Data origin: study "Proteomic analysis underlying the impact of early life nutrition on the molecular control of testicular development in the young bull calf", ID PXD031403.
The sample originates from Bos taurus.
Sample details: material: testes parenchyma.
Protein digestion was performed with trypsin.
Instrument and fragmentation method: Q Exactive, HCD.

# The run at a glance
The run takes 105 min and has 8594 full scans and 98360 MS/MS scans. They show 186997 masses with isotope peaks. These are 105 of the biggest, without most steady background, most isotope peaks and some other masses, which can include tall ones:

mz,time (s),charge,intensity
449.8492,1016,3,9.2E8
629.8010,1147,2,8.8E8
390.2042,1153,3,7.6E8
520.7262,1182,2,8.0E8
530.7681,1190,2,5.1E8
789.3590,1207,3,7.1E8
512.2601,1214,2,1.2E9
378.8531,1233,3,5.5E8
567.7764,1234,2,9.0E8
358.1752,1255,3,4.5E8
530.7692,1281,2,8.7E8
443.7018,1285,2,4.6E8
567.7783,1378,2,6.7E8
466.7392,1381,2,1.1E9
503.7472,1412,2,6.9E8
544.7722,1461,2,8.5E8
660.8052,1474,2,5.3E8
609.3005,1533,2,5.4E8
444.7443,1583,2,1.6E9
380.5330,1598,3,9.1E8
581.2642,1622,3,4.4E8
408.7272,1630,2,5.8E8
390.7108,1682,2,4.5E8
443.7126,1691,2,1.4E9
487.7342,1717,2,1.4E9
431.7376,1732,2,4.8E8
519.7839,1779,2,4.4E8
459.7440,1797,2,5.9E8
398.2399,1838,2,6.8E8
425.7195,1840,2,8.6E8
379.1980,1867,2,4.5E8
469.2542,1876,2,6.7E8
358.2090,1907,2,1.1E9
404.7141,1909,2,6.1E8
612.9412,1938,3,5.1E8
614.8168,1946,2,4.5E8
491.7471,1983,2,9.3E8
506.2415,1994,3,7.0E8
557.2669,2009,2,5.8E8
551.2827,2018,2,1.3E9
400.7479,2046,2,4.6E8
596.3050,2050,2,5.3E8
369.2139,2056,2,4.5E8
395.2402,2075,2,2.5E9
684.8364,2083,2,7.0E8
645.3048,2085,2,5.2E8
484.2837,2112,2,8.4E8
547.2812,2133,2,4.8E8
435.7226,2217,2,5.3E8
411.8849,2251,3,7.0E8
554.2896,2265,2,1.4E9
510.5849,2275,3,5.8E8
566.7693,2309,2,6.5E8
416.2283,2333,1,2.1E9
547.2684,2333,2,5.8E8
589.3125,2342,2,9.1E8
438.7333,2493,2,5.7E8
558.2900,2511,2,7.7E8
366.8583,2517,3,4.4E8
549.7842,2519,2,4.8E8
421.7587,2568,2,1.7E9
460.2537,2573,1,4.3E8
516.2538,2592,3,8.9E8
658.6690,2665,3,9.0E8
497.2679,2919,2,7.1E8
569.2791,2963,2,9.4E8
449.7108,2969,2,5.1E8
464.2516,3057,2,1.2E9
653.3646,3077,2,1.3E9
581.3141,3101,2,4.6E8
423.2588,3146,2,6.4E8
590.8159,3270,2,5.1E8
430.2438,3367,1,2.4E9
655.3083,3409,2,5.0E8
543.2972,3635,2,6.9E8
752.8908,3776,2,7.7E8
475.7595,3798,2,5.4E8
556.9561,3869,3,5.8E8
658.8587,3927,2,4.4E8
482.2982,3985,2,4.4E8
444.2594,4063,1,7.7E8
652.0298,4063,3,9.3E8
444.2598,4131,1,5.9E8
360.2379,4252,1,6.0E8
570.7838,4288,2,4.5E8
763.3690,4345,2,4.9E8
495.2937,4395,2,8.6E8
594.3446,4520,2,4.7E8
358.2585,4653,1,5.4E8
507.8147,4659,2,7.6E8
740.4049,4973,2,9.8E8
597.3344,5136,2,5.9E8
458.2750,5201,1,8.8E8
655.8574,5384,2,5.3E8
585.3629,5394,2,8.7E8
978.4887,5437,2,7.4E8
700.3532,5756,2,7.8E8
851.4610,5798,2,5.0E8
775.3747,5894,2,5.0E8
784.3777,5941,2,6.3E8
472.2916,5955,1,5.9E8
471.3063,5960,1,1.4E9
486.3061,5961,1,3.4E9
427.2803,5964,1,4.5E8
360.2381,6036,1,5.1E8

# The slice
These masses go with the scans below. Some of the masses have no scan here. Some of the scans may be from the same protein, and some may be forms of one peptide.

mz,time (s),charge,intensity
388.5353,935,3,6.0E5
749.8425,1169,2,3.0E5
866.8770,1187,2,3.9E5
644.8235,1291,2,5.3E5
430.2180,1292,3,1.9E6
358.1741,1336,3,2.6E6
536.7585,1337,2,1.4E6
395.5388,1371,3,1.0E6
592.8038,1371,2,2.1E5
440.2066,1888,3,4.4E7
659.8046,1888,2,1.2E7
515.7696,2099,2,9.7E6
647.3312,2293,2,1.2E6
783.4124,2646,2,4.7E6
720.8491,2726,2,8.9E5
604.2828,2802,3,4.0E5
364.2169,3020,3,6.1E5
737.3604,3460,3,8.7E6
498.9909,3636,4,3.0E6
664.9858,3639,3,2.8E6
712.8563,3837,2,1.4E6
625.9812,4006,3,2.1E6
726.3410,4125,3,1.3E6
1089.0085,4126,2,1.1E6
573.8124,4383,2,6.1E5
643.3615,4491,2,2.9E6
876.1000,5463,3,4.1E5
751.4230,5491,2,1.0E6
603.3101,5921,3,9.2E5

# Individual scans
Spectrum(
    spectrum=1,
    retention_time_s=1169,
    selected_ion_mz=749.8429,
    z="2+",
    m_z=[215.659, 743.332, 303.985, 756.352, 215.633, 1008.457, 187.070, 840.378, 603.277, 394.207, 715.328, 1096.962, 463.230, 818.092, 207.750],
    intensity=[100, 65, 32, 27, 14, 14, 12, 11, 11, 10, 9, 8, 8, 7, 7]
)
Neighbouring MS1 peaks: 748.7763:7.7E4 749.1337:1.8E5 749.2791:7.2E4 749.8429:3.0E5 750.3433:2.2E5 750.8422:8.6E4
Fragment matches: 187.070 = y2-H2O+, 394.207 = int(PPAQ), 603.277 = b12-H2O++, 743.332 = b7+, 756.352 = y8+, 840.378 = b8+, 1008.457 = b10+
Candidate sequences:
1) RAEAGEEPPAQSAEG	0.60
Source protein: PHD and RING finger domain-containing protein 1 (PHRF1, A0AAA9TIG1), if the peptide is right

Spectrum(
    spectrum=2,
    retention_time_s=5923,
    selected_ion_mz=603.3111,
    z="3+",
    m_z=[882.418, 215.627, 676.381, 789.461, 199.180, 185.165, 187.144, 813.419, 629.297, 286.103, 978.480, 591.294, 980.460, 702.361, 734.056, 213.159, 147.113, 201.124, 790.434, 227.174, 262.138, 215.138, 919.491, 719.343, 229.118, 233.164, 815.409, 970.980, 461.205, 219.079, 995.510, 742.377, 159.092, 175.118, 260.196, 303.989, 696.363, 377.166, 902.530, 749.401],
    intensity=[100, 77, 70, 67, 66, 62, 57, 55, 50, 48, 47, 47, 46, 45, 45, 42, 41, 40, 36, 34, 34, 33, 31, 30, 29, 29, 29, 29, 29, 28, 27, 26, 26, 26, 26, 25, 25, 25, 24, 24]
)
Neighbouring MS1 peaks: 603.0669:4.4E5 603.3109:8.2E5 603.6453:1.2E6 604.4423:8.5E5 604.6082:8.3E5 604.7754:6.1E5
Fragment matches: 147.113 = y1+, 219.079 = b2+, 262.138 = y2+, 377.166 = y3+, 461.205 = b4+, 591.294 = y5+, 629.297 = b6+, 719.343 = y6+, 742.377 = b7+, 813.419 = b8+, 882.418 = y7+, 978.480 = y8-NH3+, 995.510 = y8+
Candidate sequences:
1) M[Oxidation]AELPALAIYQTLDDK	0.99
Source protein: Endoplasmic reticulum resident protein 27 (ERP27, Q32L47)

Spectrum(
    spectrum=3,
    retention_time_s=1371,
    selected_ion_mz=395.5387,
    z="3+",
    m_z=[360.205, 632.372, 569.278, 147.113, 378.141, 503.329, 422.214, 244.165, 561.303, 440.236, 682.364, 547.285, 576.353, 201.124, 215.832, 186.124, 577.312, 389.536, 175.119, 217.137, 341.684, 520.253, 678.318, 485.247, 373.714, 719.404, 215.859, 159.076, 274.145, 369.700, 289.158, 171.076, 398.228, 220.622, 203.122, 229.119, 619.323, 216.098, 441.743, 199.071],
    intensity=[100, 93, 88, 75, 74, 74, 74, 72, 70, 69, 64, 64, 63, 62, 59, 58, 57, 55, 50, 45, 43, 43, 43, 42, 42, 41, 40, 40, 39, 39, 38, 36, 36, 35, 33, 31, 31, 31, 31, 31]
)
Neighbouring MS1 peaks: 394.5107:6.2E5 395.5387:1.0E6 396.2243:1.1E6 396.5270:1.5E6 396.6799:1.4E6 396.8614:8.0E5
Fragment matches: 175.119 = y1+, 199.071 = b2-NH3+, 216.098 = b2+, 220.622 = y3++, 341.684 = y5++, 389.536 = precursor-H2O+++, 398.228 = y6++, 440.236 = y3+, 441.743 = y7++, 569.278 = y4+, 682.364 = y5+
Candidate sequences:
1) QSSSLLEHQR	0.99
Source protein: C2H2-type domain-containing protein (ZNF275, F1N130)

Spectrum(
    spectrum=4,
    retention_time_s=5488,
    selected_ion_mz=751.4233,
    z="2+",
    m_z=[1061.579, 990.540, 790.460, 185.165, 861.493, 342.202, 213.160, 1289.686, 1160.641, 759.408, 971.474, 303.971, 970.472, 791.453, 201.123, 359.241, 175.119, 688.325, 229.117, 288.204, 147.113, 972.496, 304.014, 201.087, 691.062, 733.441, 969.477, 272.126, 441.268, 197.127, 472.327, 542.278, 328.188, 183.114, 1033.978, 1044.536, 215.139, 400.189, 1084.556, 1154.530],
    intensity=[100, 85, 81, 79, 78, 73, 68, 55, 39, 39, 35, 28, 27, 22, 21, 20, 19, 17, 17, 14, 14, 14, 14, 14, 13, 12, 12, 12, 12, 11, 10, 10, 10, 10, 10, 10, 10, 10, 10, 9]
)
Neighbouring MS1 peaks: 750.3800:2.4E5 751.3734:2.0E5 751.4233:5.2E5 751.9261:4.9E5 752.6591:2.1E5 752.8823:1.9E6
Fragment matches: 175.119 = y1+, 185.165 = a2+, 201.087 = int(AE), 201.123 = int(VE-CO), 213.160 = b2+, 229.117 = int(VE), 272.126 = int(AEA), 288.204 = y2+, 328.188 = int(VEV), 342.202 = b3+, 359.241 = y3+, 441.268 = b4+, 472.327 = y4+, 733.441 = y6+, 790.460 = y7+, 861.493 = y8+, 990.540 = y9+, 1044.536 = y10-NH3+, 1061.579 = y10+, 1160.641 = y11+, 1289.686 = y12+
Candidate sequences:
1) IVEVAEAGNFLALR	0.99
Source protein: A disintegrin and metalloproteinase with thrombospondin motifs 7 (ADAMTS7, F1N2M2)

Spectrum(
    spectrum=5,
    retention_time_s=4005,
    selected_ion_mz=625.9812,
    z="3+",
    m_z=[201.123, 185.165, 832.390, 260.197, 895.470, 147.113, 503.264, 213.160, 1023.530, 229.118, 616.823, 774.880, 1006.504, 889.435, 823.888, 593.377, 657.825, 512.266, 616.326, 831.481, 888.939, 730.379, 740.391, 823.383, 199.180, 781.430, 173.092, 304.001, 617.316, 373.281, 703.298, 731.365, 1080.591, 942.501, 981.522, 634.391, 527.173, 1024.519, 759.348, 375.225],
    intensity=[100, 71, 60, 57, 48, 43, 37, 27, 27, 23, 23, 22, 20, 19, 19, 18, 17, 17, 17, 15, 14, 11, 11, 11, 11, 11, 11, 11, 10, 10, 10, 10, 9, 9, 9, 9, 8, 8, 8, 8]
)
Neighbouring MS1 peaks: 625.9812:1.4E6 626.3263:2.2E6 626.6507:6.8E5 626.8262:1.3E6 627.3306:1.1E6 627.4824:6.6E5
Fragment matches: 147.113 = y1+, 185.165 = a2+, 201.123 = int(LD-CO), 213.160 = b2+, 229.118 = int(LD), 260.197 = y2+, 375.225 = y3+, 657.825 = y11++, 731.365 = y12++, 740.391 = y6+, 774.880 = y13++, 823.383 = y14-H2O++, 823.888 = y14-NH3++, 832.390 = y14++, 888.939 = y15++, 889.435 = y15++ 13C
Candidate sequences:
1) VLDSFSNGMK[Carbamidomethyl]HLDDLK	0.70
Source protein: Hemoglobin subunit beta (HBB, P02070) (or a close relative), if the peptide is right

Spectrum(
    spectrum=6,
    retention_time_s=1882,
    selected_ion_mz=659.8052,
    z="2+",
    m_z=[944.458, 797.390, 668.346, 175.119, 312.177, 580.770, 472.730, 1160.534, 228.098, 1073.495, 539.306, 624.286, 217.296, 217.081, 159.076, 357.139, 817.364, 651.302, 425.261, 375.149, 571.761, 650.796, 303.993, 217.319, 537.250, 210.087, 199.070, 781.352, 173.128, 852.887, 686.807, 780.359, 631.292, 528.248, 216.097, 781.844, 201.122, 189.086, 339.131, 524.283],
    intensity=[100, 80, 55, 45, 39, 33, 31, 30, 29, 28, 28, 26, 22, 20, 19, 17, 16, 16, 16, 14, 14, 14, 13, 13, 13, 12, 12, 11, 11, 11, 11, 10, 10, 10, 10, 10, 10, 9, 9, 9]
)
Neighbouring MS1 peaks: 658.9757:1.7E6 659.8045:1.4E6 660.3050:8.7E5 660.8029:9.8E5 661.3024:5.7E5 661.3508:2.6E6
Fragment matches: 159.076 = b2+, 175.119 = y1+, 189.086 = int(SE-CO), 199.070 = int(SE-H2O), 217.081 = int(SE), 228.098 = b3-H2O+, 312.177 = y2+, 357.139 = b4-H2O+, 375.149 = b4+, 425.261 = y3+, 472.730 = y7++, 528.248 = y8-H2O++, 537.250 = y8++, 539.306 = y4+, 571.761 = y9-H2O++, 580.770 = y9++, 624.286 = y10++, 650.796 = precursor-H2O++, 651.302 = precursor-H2O++ 13C, 668.346 = y5+, 780.359 = y6-NH3+, 797.390 = y6+, 944.458 = y7+, 1073.495 = y8+, 1160.534 = y9+
Candidate sequences:
1) ASSEFEENLHR	0.99
Source protein: Endoplasmic reticulum resident protein 27 (ERP27, Q32L47)

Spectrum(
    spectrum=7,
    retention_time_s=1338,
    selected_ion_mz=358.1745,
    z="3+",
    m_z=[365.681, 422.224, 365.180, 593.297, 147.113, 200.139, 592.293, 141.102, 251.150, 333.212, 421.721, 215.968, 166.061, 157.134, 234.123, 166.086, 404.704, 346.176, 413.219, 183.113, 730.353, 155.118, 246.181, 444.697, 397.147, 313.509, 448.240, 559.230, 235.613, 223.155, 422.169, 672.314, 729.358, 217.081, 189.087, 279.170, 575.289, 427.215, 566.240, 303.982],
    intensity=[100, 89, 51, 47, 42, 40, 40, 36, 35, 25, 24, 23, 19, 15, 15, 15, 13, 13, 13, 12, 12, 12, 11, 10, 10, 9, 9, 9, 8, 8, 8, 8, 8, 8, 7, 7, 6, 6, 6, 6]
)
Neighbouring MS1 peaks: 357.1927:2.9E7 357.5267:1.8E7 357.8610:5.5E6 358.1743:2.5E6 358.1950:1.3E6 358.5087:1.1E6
Fragment matches: 147.113 = y1+, 157.134 = a2+, 422.169 = y3+, 444.697 = y7++, 559.230 = y4+, 672.314 = y5+
Candidate sequences:
1) ALSELHC[Carbamidomethyl]DK	0.85
Source protein: Hemoglobin subunit beta (HBB, P02070) (or a close relative)

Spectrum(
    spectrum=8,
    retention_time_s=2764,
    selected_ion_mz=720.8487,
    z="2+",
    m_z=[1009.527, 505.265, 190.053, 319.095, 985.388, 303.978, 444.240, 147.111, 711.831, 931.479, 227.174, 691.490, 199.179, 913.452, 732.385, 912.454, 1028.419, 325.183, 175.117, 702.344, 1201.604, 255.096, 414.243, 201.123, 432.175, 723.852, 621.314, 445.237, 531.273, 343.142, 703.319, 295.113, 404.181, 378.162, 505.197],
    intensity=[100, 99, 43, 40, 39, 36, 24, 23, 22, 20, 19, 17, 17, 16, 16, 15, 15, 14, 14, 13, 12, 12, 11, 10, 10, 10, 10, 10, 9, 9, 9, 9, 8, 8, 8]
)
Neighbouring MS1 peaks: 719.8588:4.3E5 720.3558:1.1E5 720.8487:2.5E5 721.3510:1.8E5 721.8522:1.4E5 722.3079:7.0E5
Fragment matches: 175.117 = y1+, 190.053 = b1+, 255.096 = b2-CH4SO+, 319.095 = b2+, 404.181 = a3+, 414.243 = y4+, 432.175 = b3+, 505.265 = y9++, 711.831 = precursor-H2O++, 912.454 = y8+, 913.452 = y8+ 13C, 1009.527 = y9+
Candidate sequences:
1) [Acetyl]-M[Oxidation]EIPPTHYPAAR	0.95
Source protein: Latexin (LXN, Q0VCI7)

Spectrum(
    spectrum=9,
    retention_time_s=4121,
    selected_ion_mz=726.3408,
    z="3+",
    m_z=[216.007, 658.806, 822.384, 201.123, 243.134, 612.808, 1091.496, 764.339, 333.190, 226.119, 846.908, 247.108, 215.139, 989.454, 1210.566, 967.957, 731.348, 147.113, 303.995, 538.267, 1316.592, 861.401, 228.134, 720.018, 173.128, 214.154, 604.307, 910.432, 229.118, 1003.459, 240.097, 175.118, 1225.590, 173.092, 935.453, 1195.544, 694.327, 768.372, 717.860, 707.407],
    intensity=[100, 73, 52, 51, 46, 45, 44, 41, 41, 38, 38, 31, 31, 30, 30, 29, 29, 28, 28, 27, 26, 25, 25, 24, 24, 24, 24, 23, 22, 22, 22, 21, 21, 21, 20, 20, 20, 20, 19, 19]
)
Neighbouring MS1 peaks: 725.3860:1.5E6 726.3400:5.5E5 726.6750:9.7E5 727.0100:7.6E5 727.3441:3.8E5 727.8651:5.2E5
Fragment matches: 147.113 = y1+, 228.134 = b2+, 333.190 = y2+, 604.307 = y5+, 658.806 = y12++, 694.327 = y13++, 764.339 = y6+, 861.401 = b8+, 1091.496 = y10+, 1316.592 = y12+
Candidate sequences:
1) LNEASFQAPQGGNVC[Carbamidomethyl]GVDWK	0.90
Source protein: Synaptophysin like 1 (SYPL1, A0A3S5ZPC1)

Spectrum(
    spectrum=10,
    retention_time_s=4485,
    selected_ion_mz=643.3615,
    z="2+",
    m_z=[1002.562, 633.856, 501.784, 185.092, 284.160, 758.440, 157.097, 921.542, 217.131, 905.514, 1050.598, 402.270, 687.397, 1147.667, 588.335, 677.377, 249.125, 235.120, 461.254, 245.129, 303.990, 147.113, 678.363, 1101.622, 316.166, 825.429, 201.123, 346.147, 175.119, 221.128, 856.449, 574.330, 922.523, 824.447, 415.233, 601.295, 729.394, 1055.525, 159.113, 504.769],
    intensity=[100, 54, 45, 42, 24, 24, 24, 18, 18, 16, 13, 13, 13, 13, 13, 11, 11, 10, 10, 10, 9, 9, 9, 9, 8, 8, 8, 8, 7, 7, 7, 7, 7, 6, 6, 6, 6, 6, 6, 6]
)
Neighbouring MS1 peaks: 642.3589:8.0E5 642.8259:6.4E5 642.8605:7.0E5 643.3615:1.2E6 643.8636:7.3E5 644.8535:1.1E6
Fragment matches: 147.113 = y1+, 157.097 = a2+, 185.092 = b2+, 245.129 = int(PF), 284.160 = b3+, 316.166 = int(PFA), 402.270 = y4+, 415.233 = int(VPFA), 501.784 = y10++, 588.335 = y6+, 601.295 = int(PFAVAN[Deamidated]), 687.397 = y7+, 758.440 = y8+, 905.514 = y9+, 1002.562 = y10+, 1101.622 = y11+
Candidate sequences:
1) SPVPFAVAN[Deamidated]GVVK	0.98
Source protein: SEC23-interacting protein (SEC23IP, A0AAA9TNE8)

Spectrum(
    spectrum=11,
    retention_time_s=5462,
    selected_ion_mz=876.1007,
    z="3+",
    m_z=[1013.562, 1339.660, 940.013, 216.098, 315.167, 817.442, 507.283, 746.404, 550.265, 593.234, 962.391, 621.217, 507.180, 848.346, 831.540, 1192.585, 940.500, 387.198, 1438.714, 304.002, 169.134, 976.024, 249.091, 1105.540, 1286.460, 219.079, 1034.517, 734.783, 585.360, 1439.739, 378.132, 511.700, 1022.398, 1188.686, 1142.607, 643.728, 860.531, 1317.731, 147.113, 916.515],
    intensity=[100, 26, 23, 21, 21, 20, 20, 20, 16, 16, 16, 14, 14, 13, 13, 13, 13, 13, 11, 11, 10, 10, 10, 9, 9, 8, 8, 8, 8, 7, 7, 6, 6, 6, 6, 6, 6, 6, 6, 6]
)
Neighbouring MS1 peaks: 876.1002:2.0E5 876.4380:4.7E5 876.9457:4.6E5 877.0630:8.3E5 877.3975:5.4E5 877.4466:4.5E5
Fragment matches: 147.113 = y1+, 216.098 = b3+, 585.360 = y5+, 860.531 = y7+, 940.013 = y16++
Candidate sequences:
1) GGTNAEM[Oxidation]APQIDYTAMVFKPIVEK	0.55
2) GGTNAEMAPQIDYTAM[Oxidation]VFKPIVEK	0.05
Source protein: RNA 3'-terminal phosphate cyclase (RTCA, Q2HJ88), if the peptide is right
Probably mixed in: SQVVFSAEELIYPDR (2+), giving 315.167 = b3+, 387.198 = y3+, 550.265 = y4+, 1034.517 = y8+, 1192.585 = y10+, 1339.660 = y11+, 1438.714 = y12+

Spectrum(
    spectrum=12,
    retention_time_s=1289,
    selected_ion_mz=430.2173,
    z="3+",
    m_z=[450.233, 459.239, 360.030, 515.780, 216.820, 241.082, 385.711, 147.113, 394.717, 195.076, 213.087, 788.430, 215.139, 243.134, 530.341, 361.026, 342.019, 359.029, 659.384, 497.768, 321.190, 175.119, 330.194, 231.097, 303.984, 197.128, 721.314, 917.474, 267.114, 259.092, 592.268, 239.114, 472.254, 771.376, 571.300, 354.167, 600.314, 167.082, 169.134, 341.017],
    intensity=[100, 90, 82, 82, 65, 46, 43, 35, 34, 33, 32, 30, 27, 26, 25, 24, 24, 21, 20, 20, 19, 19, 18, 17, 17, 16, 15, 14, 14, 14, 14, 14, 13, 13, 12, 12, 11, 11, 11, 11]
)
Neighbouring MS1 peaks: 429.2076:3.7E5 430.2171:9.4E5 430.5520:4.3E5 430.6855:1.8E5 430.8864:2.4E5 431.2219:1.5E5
Fragment matches: 147.113 = y1+, 215.139 = int(EL-CO), 231.097 = a2+, 241.082 = b2-H2O+, 243.134 = int(EL), 259.092 = b2+, 321.190 = y5-H2O++, 330.194 = y5++, 354.167 = b3-H2O+, 385.711 = y6-H2O++, 394.717 = y6++, 450.233 = y7-H2O++, 459.239 = y7++, 515.780 = y8++, 530.341 = y4+, 571.300 = y9-H2O++, 659.384 = y5+, 788.430 = y6+, 917.474 = y7+
Candidate sequences:
1) EELEEEQRVK	0.99
Source protein: Matrix-remodeling-associated protein 7 helical domain-containing protein (MXRA7, A0A3Q1MG99)

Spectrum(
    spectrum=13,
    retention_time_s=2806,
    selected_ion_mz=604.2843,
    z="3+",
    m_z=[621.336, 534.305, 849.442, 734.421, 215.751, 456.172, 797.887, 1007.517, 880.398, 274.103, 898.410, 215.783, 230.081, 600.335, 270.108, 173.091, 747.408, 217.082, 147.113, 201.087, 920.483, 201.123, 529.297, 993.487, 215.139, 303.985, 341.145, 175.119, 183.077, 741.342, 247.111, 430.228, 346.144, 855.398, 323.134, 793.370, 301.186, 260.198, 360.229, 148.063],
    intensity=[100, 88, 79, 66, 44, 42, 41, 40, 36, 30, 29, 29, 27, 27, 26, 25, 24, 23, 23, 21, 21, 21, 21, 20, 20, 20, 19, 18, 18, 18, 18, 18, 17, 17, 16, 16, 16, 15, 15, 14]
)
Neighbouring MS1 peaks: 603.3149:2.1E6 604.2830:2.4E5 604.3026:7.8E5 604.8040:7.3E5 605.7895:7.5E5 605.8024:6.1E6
Fragment matches: 147.113 = y1+, 217.082 = b2+, 741.342 = y12++, 797.887 = y13++, 855.398 = y14++
Candidate sequences:
1) TDLEEEREVTFEEGK	0.90
Source protein: Ras-related protein Rab-17 (RAB17, A0AAA9SBC3)

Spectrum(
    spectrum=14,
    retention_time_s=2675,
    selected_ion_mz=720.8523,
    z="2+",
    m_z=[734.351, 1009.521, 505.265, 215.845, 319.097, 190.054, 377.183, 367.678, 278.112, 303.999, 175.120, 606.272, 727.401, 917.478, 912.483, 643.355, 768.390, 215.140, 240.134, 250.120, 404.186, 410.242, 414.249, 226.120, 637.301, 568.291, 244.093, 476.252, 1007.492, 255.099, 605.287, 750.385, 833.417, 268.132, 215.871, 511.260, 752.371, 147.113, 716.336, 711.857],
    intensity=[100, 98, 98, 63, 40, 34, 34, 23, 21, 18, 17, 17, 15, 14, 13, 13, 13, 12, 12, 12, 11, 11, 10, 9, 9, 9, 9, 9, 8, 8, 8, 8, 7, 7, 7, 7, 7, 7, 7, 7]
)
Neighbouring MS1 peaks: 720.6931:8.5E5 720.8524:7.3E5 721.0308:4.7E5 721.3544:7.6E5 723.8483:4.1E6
The same precursor as scan 8. The peaks in common include scan 8's b1+, b2+, y1+, y4+, y9+ and y9++.
Fragment matches: 175.120 = y1+, 190.054 = b1+, 240.134 = int(PAA), 255.099 = b2-CH4SO+, 319.097 = b2+, 404.186 = a3+, 414.249 = y4+, 505.265 = y9++, 711.857 = precursor-H2O++, 912.483 = y8+, 1009.521 = y9+
Candidate sequences:
1) [Acetyl]-M[Oxidation]EIPPTHYPAAR	0.99
Source protein: Latexin (LXN, Q0VCI7)

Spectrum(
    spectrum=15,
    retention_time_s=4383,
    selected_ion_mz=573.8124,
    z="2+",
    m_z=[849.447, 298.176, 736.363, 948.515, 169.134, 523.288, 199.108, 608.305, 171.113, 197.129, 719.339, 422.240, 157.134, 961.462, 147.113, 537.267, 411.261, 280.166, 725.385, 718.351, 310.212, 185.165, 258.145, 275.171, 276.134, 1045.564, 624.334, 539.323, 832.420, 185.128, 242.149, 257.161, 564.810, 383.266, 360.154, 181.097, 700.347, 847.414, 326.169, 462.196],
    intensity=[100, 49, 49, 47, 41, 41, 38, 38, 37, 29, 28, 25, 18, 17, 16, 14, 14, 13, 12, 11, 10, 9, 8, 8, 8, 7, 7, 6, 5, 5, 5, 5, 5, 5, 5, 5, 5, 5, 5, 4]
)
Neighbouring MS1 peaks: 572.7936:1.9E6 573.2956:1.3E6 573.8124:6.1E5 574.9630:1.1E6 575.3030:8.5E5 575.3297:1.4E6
Fragment matches: 147.113 = y1+, 169.134 = int(PV-CO), 171.113 = a2+, 181.097 = b2-H2O+, 197.129 = int(PV), 199.108 = b2+, 242.149 = int(LQ), 257.161 = y2-H2O+, 258.145 = y2-NH3+, 275.171 = y2+, 276.134 = int(FQ), 280.166 = b3-H2O+, 298.176 = b3+, 310.212 = int(PVL), 383.266 = a4+, 411.261 = b4+, 422.240 = y3+, 462.196 = int(QADF), 523.288 = y9++, 537.267 = y4+, 539.323 = b5+, 564.810 = precursor-H2O++, 608.305 = y5+, 624.334 = int(PVLQAD), 718.351 = y6-H2O+, 719.339 = y6-NH3+, 725.385 = b7+, 736.363 = y6+, 832.420 = y7-NH3+, 849.447 = y7+, 948.515 = y8+, 1045.564 = y9+
Candidate sequences:
1) TPVLQADFQK	0.99
Source protein: Hemoglobin subunit beta (HBB, P02070) (or a close relative)

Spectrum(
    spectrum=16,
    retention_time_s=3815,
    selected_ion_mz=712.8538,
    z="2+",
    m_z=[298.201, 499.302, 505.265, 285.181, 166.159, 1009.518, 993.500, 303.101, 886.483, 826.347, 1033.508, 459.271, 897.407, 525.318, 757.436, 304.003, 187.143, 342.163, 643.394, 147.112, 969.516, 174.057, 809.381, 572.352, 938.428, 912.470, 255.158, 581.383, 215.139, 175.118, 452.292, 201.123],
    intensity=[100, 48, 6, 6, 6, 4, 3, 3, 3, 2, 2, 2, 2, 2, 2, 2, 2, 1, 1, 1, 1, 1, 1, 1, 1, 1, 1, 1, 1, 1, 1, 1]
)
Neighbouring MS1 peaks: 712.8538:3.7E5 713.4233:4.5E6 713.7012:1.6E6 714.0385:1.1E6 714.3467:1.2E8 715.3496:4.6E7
Compared with scan 8, this peptide measures about 15.99 Da lighter. Recurring here: scan 8's y1+, y8+, y9+ and y9++. Shifted by that mass: that scan's b2+ to 303.101.
Fragment matches: 174.057 = b1+, 175.118 = y1+, 303.101 = b2+, 505.265 = y9++, 912.470 = y8+, 1009.518 = y9+
Candidate sequences:
1) [Acetyl]-MEIPPTHYPAAR	0.90
Source protein: Latexin (LXN, Q0VCI7)

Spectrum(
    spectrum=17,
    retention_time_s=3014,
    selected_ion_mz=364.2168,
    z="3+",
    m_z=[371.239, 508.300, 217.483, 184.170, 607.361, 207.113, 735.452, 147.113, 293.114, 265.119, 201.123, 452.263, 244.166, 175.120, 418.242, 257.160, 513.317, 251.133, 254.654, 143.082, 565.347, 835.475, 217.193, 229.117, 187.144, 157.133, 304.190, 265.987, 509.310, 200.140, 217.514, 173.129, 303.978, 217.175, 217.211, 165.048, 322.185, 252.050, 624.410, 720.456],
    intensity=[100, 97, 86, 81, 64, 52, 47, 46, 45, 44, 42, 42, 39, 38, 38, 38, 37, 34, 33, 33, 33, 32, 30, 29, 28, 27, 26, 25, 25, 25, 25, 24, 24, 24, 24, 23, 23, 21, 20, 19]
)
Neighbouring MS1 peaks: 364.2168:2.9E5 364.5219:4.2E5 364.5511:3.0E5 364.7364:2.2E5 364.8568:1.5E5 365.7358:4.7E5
Fragment matches: 143.082 = b2+, 175.120 = y1+, 254.654 = y4++, 257.160 = y2-NH3+, 304.190 = y5++, 371.239 = y3+, 418.242 = y7++, 508.300 = y4+, 607.361 = y5+, 720.456 = y6+, 835.475 = y7+
Candidate sequences:
1) AALDIVHPVR	0.99
Source protein: A disintegrin and metalloproteinase with thrombospondin motifs 7 (ADAMTS7, F1N2M2)

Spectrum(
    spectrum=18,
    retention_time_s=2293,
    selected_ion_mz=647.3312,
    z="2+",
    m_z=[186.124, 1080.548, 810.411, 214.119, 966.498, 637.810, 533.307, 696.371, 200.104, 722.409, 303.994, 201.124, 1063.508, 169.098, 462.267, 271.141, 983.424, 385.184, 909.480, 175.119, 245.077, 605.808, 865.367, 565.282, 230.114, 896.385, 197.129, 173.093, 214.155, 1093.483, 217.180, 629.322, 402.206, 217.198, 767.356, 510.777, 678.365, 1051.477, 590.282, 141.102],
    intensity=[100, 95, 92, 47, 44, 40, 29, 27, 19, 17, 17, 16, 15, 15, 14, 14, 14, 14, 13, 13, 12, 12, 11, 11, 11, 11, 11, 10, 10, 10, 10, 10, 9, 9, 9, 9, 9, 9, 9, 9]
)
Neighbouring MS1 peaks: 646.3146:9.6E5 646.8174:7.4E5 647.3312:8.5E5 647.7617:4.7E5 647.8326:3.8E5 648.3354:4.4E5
Fragment matches: 175.119 = y1+, 186.124 = a2+, 201.124 = int(VT), 214.119 = b2+, 271.141 = int(VNG), 385.184 = b4+, 462.267 = y4+, 533.307 = y5+, 678.365 = y6-H2O+, 696.371 = y6+, 810.411 = y7+, 909.480 = y8+, 966.498 = y9+, 1063.508 = y10-NH3+, 1080.548 = y10+
Candidate sequences:
1) NVNGVNYASVTR	0.99
Source protein: Cathepsin Z (CTSZ, P05689)

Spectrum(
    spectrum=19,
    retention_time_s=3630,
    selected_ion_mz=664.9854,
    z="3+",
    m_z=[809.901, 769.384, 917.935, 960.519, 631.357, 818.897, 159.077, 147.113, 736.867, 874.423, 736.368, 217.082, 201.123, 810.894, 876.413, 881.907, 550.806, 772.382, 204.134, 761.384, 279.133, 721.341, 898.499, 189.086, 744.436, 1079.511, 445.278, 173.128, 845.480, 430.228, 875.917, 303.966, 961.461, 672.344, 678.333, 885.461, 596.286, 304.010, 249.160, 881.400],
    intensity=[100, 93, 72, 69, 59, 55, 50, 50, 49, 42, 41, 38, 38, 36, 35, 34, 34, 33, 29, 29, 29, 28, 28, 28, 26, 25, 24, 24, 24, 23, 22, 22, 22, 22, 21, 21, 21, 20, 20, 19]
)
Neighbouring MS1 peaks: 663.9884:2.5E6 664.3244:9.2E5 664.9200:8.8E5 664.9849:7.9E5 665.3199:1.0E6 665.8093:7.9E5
Against scan 6, the neutral mass is about 674.34 Da heavier. Shared peaks include that scan's b2+. Shifted by that mass, divided by the ion's charge: scan 6's y7++ to 809.901 (y13++ here), y8++ to 874.423 (y14++ here), y9++ to 917.935 (y15++ here), y10++ to 961.461 (y16++ here).
Fragment matches: 147.113 = y1+, 159.077 = b2+, 201.123 = y2-NH3+, 736.368 = y12++, 736.867 = y12++ 13C, 809.901 = y13++, 874.423 = y14++, 917.935 = y15++, 961.461 = y16++
Candidate sequences:
1) ASSEFEENLHRFQEAAK	0.90
Source protein: Endoplasmic reticulum resident protein 27 (ERP27, Q32L47)

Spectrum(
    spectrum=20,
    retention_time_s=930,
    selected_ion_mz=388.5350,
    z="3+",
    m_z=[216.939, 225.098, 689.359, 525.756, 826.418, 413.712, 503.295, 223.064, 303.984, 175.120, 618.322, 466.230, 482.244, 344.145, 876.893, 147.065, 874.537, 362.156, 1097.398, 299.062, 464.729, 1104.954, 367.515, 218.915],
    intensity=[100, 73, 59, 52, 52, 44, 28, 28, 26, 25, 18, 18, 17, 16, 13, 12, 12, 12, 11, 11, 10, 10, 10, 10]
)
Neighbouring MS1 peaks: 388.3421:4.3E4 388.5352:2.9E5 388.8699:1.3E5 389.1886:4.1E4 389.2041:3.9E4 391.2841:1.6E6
Fragment matches: 175.120 = y1+, 225.098 = int(SH), 344.145 = int(SHH-H2O), 362.156 = int(SHH), 413.712 = y7++, 482.244 = y8++, 503.295 = y4+, 525.756 = y9++, 618.322 = y5+, 689.359 = y6+, 826.418 = y7+
Candidate sequences:
1) ISHHADNTLR	0.99
Source protein: A disintegrin and metalloproteinase with thrombospondin motifs 7 (ADAMTS7, F1N2M2)

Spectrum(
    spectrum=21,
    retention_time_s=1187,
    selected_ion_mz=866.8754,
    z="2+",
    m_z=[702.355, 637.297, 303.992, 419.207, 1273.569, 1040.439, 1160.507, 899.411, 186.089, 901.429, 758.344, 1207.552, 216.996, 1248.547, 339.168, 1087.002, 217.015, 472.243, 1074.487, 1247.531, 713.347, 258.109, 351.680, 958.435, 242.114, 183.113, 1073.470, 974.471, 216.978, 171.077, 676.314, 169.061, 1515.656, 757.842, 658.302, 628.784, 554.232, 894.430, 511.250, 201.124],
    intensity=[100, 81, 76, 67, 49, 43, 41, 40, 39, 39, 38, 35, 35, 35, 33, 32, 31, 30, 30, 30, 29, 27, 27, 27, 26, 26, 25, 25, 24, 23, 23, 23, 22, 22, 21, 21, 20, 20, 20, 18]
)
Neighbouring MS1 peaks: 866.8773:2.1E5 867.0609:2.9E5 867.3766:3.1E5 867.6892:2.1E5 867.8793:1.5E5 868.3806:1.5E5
Fragment matches: 201.124 = a2+, 339.168 = b3-H2O+, 419.207 = y3+, 658.302 = y5-H2O+, 676.314 = y5+, 901.429 = y8+, 958.435 = y9+, 1073.470 = y10+, 1160.507 = y11+, 1247.531 = y12+
Candidate sequences:
1) EVQESSDGPGAQEPM[Oxidation]R	0.75
2) EVQESSDGPGAQEP[Oxidation]MR	0.15
Source protein: Endoplasmic reticulum resident protein 27 (ERP27, Q32L47)

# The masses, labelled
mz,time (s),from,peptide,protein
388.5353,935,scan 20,ISHHADNTLR,ADAMTS7
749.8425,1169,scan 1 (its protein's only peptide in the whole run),RAEAGEEPPAQSAEG (uncertain),"PHRF1, if the peptide is right (rests on one peptide)"
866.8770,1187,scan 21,EVQESSDGPGAQEPM[Oxidation]R (site uncertain),ERP27
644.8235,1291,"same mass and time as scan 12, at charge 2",EELEEEQRVK,MXRA7
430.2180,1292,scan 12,EELEEEQRVK,MXRA7
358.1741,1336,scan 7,ALSELHC[Carbamidomethyl]DK,HBB (or a close relative)
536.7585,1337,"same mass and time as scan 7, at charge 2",ALSELHC[Carbamidomethyl]DK,HBB (or a close relative)
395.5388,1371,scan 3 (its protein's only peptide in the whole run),QSSSLLEHQR,ZNF275 (rests on one peptide)
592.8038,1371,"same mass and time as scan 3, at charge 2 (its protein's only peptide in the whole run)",QSSSLLEHQR,ZNF275 (rests on one peptide)
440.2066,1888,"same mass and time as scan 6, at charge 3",ASSEFEENLHR,ERP27
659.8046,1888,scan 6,ASSEFEENLHR,ERP27
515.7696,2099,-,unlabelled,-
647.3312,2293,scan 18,NVNGVNYASVTR,CTSZ
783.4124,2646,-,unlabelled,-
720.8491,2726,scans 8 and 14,[Acetyl]-M[Oxidation]EIPPTHYPAAR,LXN
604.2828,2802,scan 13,TDLEEEREVTFEEGK,RAB17
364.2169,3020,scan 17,AALDIVHPVR,ADAMTS7
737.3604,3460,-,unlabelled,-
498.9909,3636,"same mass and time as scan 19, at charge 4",ASSEFEENLHRFQEAAK,ERP27
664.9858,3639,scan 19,ASSEFEENLHRFQEAAK,ERP27
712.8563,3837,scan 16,[Acetyl]-MEIPPTHYPAAR,LXN
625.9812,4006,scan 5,VLDSFSNGMK[Carbamidomethyl]HLDDLK (uncertain),"HBB (or a close relative), if the peptide is right"
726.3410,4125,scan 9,LNEASFQAPQGGNVC[Carbamidomethyl]GVDWK,SYPL1
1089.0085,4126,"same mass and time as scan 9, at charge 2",LNEASFQAPQGGNVC[Carbamidomethyl]GVDWK,SYPL1
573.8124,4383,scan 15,TPVLQADFQK,HBB (or a close relative)
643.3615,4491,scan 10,SPVPFAVAN[Deamidated]GVVK,SEC23IP
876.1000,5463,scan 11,GGTNAEM[Oxidation]APQIDYTAMVFKPIVEK (uncertain),"RTCA, if the peptide is right"
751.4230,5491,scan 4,IVEVAEAGNFLALR,ADAMTS7
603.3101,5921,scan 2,M[Oxidation]AELPALAIYQTLDDK,ERP27

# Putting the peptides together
- Scans 2, 6, 19 and 21: 4 peptides of Endoplasmic reticulum resident protein 27 (ERP27, Q32L47). These scans cover residues 26-41, 170-186 and 215-230 of its 272 residues.
- Scans 4, 17 and 20: 3 peptides of A disintegrin and metalloproteinase with thrombospondin motifs 7 (ADAMTS7, F1N2M2). These scans cover residues 41-50, 306-315 and 727-740 of its 1681 residues.
- Scans 7 and 15: 2 peptides of Hemoglobin subunit beta (HBB, P02070). These scans cover residues 86-94 and 122-131 of its 145 residues. Scan 5 may belong here too.